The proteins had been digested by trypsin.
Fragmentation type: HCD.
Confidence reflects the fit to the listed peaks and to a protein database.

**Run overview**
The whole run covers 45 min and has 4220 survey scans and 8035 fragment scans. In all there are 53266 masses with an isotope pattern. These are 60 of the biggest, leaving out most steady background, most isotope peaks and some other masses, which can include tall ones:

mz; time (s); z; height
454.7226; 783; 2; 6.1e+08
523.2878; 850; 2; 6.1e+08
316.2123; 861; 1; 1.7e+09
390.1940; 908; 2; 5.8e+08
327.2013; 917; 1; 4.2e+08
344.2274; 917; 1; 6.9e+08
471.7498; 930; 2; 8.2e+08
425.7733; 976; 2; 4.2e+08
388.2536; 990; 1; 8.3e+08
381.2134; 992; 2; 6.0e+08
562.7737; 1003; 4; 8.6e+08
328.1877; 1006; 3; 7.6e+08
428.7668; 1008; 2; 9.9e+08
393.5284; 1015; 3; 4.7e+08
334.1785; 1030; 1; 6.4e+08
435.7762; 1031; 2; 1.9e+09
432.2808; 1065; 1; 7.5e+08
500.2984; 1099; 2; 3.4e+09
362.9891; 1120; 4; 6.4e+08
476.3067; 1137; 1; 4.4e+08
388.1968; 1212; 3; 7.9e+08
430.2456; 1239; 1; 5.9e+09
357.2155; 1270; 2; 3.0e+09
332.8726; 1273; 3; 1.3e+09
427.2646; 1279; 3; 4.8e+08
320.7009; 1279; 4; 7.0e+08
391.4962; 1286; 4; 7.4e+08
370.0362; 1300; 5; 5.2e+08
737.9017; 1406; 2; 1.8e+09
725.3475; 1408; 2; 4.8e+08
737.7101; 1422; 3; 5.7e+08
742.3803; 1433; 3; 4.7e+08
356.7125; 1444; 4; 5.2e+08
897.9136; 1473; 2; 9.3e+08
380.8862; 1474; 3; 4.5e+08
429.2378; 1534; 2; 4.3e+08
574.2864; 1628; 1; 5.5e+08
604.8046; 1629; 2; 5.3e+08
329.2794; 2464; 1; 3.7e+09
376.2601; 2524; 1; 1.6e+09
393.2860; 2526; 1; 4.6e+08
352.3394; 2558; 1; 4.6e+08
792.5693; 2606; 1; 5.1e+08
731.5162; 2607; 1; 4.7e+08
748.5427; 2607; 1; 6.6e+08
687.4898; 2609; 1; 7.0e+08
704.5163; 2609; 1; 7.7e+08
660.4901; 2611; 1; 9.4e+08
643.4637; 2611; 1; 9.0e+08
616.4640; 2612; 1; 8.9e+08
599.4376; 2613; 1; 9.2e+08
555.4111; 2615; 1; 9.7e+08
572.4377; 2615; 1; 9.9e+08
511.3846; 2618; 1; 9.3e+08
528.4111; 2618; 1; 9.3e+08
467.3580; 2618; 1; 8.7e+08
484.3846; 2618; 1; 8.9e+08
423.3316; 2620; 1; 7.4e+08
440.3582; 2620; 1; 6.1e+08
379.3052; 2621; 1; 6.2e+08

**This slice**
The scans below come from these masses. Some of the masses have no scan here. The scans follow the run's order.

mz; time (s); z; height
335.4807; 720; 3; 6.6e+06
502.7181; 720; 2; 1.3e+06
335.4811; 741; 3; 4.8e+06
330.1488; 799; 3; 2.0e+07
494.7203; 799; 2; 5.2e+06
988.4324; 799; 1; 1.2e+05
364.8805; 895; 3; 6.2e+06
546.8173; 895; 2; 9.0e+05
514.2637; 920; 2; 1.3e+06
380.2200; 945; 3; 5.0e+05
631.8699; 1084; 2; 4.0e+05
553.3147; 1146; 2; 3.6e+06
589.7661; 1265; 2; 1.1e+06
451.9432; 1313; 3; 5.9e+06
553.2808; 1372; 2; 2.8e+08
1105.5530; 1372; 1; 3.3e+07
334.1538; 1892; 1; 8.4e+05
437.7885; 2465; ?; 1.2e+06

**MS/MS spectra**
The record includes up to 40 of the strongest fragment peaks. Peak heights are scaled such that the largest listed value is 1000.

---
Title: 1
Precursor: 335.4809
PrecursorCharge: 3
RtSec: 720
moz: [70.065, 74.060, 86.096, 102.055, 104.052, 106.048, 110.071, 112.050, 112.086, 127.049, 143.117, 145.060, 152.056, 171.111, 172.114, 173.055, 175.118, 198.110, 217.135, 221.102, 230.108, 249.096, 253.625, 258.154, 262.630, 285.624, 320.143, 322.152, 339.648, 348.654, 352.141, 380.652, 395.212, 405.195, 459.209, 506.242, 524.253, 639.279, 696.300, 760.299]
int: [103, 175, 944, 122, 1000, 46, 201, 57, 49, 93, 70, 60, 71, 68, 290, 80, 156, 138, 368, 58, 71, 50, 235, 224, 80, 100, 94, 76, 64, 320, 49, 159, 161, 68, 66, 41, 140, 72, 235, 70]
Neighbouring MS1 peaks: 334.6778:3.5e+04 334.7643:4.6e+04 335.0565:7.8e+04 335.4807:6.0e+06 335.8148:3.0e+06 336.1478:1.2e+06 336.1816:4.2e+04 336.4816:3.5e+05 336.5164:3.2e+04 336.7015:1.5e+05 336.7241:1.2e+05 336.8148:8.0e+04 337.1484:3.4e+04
Potential peptides: {"MLGDEHM[Oxidation]R": 0.75}
Labelled peaks: 86.096 [imm. L/I] | 102.055 [imm. E] | 104.052 [imm. M] | 110.071 [imm. H] | 112.086 [imm. R-NH3] | 143.117 [internal-LG-CO] | 145.060 [internal-GD-CO] | 171.111 [internal-LG] | 173.055 [internal-GD] | 175.118 [y1] | 198.110 [y3-CH4SO^2+] | 217.135 [a2] | 230.108 [y3^2+] | 258.154 [y2-CH4SO] | 285.624 [y4-H2O^2+] | 320.143 [y5-CH4SO^2+] | 322.152 [y2] | 348.654 [y6-CH4SO^2+] | 352.141 [y5^2+] | 380.652 [y6^2+] | 395.212 [y3-CH4SO] | 459.209 [y3] | 524.253 [y4-CH4SO] | 639.279 [y5-CH4SO] | 696.300 [y6-CH4SO] | 760.299 [y6]

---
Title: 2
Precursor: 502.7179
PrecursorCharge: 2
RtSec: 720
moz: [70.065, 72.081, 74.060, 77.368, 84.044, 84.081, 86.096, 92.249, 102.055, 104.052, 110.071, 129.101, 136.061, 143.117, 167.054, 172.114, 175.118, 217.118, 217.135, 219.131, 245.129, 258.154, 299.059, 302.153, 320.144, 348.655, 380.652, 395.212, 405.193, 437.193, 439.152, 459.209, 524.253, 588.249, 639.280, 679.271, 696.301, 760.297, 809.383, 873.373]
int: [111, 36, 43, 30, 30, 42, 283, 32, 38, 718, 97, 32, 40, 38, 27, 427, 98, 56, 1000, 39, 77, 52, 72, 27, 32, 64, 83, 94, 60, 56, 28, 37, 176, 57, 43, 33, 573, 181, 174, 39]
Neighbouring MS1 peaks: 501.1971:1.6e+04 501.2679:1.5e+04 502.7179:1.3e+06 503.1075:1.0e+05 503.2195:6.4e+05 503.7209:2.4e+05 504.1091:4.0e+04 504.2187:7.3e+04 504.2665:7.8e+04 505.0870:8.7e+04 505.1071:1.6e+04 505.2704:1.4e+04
Potential peptides: {"MLGDEHM[Oxidation]R": 0.98}
Labelled peaks: 84.044 [imm. E-H2O] | 86.096 [imm. L/I] | 102.055 [imm. E] | 104.052 [imm. M] | 110.071 [imm. H] | 175.118 [y1] | 217.135 [a2] | 245.129 [b2] | 258.154 [y2-CH4SO] | 302.153 [b3] | 348.655 [y6-CH4SO^2+] | 380.652 [y6^2+] | 395.212 [y3-CH4SO] | 405.193 [y7-CH4SO^2+] | 437.193 [y7^2+] | 439.152 [internal-GDEH] | 459.209 [y3] | 524.253 [y4-CH4SO] | 588.249 [y4] | 639.280 [y5-CH4SO] | 696.301 [y6-CH4SO] | 760.297 [y6] | 809.383 [y7-CH4SO] | 873.373 [y7]

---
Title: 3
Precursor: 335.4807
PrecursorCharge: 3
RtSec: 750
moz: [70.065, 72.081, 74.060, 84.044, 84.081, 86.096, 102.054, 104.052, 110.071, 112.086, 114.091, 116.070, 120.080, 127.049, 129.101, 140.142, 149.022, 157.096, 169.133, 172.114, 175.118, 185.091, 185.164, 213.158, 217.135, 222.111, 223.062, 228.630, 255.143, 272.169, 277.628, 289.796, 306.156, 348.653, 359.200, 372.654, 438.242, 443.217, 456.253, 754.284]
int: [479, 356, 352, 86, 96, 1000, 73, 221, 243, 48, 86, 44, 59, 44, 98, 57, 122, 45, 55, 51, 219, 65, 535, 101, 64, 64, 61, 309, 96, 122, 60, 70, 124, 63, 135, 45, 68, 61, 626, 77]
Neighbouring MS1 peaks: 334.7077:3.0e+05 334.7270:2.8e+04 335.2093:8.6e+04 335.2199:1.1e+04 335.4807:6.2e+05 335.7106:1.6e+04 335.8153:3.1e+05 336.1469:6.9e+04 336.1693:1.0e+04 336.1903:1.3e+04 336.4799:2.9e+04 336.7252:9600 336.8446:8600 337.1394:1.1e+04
Potential peptides: {"M[Oxidation]LGDEHMR": 0.45}
Labelled peaks: 84.044 [imm. E-H2O] | 86.096 [imm. L/I] | 102.054 [imm. E] | 104.052 [imm. M] | 110.071 [imm. H] | 112.086 [imm. R-NH3] | 175.118 [y1] | 222.111 [y3^2+] | 277.628 [y4-H2O^2+] | 306.156 [y2] | 372.654 [y6^2+] | 443.217 [y3]

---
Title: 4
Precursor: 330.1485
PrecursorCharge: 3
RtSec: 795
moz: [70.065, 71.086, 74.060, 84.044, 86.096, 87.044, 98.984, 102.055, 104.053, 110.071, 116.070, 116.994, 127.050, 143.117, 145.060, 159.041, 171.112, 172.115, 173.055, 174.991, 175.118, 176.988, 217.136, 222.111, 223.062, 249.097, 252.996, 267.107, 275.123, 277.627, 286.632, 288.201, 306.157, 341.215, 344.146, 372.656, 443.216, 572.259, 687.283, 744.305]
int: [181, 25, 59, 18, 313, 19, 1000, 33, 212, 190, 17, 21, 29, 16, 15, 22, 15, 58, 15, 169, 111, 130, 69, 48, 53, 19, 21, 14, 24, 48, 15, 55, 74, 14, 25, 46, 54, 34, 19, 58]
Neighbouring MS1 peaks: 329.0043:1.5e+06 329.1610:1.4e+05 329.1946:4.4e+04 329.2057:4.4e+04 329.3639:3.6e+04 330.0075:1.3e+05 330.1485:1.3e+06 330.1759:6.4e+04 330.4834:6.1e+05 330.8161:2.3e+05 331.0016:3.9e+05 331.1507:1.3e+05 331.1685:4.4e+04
Against scan 2, this peptide measures about 16.00 Da lighter. Shared peaks include that scan's y1. Shifted by that mass, divided by the ion's charge: that scan's y3 to 443.216, y4 to 572.259, y6 to 744.305, y6^2+ to 372.656.
Potential peptides: {"MLGDEHMR": 0.99}
Labelled peaks: 84.044 [imm. E-H2O] | 86.096 [imm. L/I] | 102.055 [imm. E] | 104.053 [imm. M] | 110.071 [imm. H] | 175.118 [y1] | 217.136 [a2] | 222.111 [y3^2+] | 277.627 [y4-H2O^2+] | 286.632 [y4^2+] | 306.157 [y2] | 344.146 [y5^2+] | 372.656 [y6^2+] | 443.216 [y3] | 572.259 [y4] | 687.283 [y5] | 744.305 [y6]

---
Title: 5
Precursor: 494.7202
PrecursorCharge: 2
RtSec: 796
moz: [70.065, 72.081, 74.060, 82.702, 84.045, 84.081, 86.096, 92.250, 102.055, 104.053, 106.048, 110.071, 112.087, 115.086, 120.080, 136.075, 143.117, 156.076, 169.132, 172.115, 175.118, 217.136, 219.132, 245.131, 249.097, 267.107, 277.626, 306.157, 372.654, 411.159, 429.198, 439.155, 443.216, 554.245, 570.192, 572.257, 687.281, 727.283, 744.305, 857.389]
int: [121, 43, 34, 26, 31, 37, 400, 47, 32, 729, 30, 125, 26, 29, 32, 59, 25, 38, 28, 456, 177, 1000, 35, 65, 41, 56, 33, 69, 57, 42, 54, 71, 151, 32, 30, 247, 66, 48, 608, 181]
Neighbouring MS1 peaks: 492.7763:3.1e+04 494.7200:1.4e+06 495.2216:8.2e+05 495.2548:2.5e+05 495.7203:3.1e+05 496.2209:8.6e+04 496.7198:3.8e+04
The same neutral mass as scan 4, at another charge and at about the same time. Shared peaks include scan 4's y1, y2, y3, y4, y5, y6 and y6^2+.
Potential peptides: {"MLGDEHMR": 0.99}
Labelled peaks: 84.045 [imm. E-H2O] | 86.096 [imm. L/I] | 102.055 [imm. E] | 104.053 [imm. M] | 110.071 [imm. H] | 112.087 [imm. R-NH3] | 175.118 [y1] | 217.136 [a2] | 245.131 [b2] | 249.097 [internal-EH-H2O] | 267.107 [internal-EH] | 277.626 [y4-H2O^2+] | 306.157 [y2] | 372.654 [y6^2+] | 429.198 [y7^2+] | 439.155 [internal-GDEH] | 443.216 [y3] | 554.245 [y4-H2O] | 572.257 [y4] | 687.281 [y5] | 727.283 [y6-NH3] | 744.305 [y6] | 857.389 [y7]

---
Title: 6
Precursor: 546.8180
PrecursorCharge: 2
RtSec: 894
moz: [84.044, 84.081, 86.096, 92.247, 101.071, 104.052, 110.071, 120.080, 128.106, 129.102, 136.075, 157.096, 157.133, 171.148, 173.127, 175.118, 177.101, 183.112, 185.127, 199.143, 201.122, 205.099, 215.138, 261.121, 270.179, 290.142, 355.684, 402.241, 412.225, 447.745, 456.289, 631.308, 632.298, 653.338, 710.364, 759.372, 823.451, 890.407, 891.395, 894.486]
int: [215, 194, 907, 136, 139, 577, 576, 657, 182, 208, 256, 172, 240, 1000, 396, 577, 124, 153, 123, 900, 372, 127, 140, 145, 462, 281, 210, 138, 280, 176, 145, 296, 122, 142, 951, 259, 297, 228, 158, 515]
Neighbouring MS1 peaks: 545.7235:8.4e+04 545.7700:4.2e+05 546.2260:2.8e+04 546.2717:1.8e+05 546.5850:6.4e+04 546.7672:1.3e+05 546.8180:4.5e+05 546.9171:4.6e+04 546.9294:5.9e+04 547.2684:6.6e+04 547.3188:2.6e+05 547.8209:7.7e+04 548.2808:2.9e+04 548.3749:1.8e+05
Potential peptides: {"VVALGGGHGLGR": 0.99}
Labelled peaks: 86.096 [imm. L/I] | 110.071 [imm. H] | 157.133 [internal-AL-CO] | 171.148 [a2] | 175.118 [y1] | 185.127 [internal-AL] | 199.143 [b2] | 270.179 [b3] | 355.684 [y8^2+] | 402.241 [y4] | 412.225 [y9^2+] | 447.745 [y10^2+] | 653.338 [y7] | 710.364 [y8] | 823.451 [y9] | 894.486 [y10]

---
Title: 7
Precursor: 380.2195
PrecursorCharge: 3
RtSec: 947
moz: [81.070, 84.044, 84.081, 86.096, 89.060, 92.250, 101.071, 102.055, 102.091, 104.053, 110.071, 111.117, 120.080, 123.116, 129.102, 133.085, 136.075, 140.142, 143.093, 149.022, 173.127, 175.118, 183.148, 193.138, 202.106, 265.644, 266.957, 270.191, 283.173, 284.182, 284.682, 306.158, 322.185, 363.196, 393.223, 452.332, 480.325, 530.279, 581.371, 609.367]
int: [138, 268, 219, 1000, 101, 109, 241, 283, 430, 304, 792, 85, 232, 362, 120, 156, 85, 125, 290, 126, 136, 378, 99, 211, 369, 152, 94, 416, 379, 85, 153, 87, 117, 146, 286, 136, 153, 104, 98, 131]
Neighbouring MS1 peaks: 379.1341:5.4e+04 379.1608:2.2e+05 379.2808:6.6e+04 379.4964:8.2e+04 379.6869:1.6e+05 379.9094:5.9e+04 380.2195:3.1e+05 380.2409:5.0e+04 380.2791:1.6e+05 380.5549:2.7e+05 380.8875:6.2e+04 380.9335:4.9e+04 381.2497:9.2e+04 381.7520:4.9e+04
Potential peptides: {"RLPIEHAFR": 0.99}
Labelled peaks: 84.044 [imm. E-H2O] | 86.096 [imm. L/I] | 102.055 [imm. E] | 110.071 [imm. H] | 120.080 [imm. F] | 175.118 [y1] | 265.644 [y4^2+] | 270.191 [b2] | 322.185 [y2] | 393.223 [y3] | 452.332 [a4] | 480.325 [b4] | 530.279 [y4] | 581.371 [a5] | 609.367 [b5]

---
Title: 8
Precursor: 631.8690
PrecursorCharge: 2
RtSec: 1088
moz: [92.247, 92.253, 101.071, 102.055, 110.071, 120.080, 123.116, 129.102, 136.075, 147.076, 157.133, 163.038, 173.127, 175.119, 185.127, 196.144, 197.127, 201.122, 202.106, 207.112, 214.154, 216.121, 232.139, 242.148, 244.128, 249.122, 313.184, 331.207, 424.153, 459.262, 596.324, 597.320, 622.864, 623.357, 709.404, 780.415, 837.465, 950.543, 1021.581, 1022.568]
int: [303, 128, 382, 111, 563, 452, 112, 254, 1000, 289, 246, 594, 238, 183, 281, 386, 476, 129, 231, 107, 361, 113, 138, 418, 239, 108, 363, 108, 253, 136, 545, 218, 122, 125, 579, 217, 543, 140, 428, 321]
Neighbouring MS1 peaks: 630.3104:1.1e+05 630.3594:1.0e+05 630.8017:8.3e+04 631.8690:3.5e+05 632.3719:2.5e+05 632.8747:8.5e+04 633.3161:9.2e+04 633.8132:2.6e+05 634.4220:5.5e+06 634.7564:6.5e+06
Potential peptides: {"QLALQLHQVGR": 0.99}
Labelled peaks: 101.071 [a1] | 110.071 [imm. H] | 157.133 [internal-LA-CO] | 175.119 [y1] | 185.127 [internal-LA] | 214.154 [a2] | 232.139 [y2] | 242.148 [b2] | 313.184 [b3] | 331.207 [y3] | 459.262 [y4] | 596.324 [y5] | 622.864 [precursor-H2O^2+] | 623.357 [precursor-NH3^2+] | 709.404 [y6] | 837.465 [y7] | 950.543 [y8] | 1021.581 [y9]

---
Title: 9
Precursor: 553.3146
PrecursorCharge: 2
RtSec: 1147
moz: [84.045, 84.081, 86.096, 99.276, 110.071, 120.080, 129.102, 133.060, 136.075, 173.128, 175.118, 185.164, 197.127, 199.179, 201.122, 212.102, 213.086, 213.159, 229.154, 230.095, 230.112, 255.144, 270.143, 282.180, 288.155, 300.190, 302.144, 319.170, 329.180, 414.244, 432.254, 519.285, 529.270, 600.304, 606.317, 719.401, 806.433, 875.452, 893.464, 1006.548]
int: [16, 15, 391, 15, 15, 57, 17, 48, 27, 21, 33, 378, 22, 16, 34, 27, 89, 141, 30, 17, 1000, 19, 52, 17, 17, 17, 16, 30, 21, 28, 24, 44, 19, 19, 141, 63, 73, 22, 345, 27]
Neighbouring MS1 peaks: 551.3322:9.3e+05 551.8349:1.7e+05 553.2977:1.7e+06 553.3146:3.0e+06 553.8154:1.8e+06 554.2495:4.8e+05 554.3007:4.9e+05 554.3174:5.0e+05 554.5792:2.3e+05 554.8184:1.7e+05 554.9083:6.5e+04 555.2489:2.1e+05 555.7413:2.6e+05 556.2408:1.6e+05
Potential peptides: {"VLSSLSSLGSR": 0.99}
Labelled peaks: 86.096 [imm. L/I] | 173.128 [internal-LS-CO] | 175.118 [y1] | 185.164 [a2] | 201.122 [internal-LS] | 213.159 [b2] | 270.143 [internal-LSS-H2O] | 282.180 [b3-H2O] | 288.155 [internal-LSS] | 300.190 [b3] | 302.144 [y3-NH3] | 319.170 [y3] | 414.244 [y4-H2O] | 432.254 [y4] | 519.285 [y5] | 606.317 [y6] | 719.401 [y7] | 806.433 [y8] | 875.452 [y9-H2O] | 893.464 [y9] | 1006.548 [y10]

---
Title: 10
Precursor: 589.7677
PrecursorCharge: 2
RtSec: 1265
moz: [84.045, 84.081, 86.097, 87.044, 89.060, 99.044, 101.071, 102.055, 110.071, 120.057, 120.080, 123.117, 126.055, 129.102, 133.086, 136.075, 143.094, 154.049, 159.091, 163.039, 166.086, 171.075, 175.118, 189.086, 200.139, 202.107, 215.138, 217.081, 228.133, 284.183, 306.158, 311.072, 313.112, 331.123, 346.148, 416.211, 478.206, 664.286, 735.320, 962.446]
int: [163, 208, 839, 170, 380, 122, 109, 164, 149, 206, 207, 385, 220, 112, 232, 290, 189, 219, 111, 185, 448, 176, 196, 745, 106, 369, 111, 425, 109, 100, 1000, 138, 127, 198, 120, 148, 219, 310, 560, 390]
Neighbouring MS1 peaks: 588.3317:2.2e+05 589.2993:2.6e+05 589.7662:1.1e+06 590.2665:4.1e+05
Potential peptides: {"SEGGIAWGDMR": 0.99}
Labelled peaks: 84.045 [imm. E-H2O] | 86.097 [imm. L/I] | 102.055 [imm. E] | 159.091 [imm. W] | 175.118 [y1] | 189.086 [a2] | 217.081 [b2] | 228.133 [internal-GGI] | 306.158 [y2] | 313.112 [b4-H2O] | 331.123 [b4] | 478.206 [y4] | 664.286 [y5] | 735.320 [y6] | 962.446 [y9]

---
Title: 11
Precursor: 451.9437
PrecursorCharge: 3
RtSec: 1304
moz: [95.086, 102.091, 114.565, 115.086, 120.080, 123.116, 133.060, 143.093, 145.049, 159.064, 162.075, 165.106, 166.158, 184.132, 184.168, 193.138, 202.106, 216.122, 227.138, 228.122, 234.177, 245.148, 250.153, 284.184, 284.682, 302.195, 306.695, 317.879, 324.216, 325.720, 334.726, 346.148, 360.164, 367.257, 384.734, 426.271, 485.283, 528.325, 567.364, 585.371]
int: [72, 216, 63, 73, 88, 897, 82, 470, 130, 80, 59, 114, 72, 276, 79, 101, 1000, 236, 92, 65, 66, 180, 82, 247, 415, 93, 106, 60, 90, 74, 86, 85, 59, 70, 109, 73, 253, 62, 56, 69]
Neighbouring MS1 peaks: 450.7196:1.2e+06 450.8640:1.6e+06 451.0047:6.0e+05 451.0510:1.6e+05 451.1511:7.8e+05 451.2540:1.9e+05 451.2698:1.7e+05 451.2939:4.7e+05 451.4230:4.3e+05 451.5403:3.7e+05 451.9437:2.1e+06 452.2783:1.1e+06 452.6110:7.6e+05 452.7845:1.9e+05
Potential peptides: {"KAALGRALVSNPR as its M+1 isotope": 0.55, "SALLERALARPR as its M+1 isotope": 0.10}
More than one sequence is compatible with the scan.
Labelled peaks for the leading candidate: 228.122 [y4-H2O^2+] | 485.283 [y9^2+]

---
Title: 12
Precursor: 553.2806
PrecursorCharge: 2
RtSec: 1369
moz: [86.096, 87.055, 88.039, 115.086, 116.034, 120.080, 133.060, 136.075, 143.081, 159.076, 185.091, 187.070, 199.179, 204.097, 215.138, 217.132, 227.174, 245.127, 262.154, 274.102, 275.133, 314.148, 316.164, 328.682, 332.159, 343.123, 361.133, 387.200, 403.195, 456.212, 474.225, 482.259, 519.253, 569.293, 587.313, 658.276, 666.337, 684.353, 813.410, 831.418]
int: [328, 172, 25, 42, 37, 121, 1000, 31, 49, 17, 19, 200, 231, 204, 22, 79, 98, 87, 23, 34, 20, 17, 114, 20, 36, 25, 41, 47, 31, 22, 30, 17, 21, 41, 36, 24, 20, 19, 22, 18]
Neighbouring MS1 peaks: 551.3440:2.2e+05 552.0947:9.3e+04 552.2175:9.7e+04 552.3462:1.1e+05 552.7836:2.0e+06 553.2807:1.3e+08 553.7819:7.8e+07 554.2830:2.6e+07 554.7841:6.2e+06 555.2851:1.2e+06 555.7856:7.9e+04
Potential peptides: {"LLTGDSPFAAN": 0.99}
Labelled peaks: 86.096 [imm. L/I] | 87.055 [imm. N] | 88.039 [imm. D] | 115.086 [internal-AA-CO] | 116.034 [y1-NH3] | 120.080 [imm. F] | 133.060 [y1] | 143.081 [internal-AA] | 159.076 [internal-TG] | 185.091 [internal-SP] | 187.070 [y2-NH3] | 199.179 [a2] | 204.097 [y2] | 215.138 [internal-LT] | 217.132 [internal-PF-CO] | 227.174 [b2] | 245.127 [internal-PF] | 274.102 [internal-TGD] | 275.133 [y3] | 314.148 [internal-SPF-H2O] | 316.164 [internal-PFA] | 332.159 [internal-SPF] | 361.133 [internal-TGDS] | 387.200 [internal-PFAA] | 403.195 [internal-SPFA] | 482.259 [b5-H2O] | 519.253 [y5] | 569.293 [b6-H2O] | 666.337 [b7-H2O] | 684.353 [b7] | 813.410 [b8-H2O] | 831.418 [b8]

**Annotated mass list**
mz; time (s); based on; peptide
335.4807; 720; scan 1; MLGDEHM[Oxidation]R (uncertain)
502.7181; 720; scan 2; MLGDEHM[Oxidation]R
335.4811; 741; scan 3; M[Oxidation]LGDEHMR (only a guess)
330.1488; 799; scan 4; MLGDEHMR
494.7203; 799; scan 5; MLGDEHMR
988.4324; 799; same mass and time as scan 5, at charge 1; MLGDEHMR
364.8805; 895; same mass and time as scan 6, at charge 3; VVALGGGHGLGR
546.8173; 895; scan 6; VVALGGGHGLGR
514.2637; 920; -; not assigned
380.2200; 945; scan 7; RLPIEHAFR
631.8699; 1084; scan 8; QLALQLHQVGR
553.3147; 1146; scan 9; VLSSLSSLGSR
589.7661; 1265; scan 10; SEGGIAWGDMR
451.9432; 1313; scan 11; KAALGRALVSNPR as its M+1 isotope (uncertain)
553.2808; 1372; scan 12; LLTGDSPFAAN
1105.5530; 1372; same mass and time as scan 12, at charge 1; LLTGDSPFAAN
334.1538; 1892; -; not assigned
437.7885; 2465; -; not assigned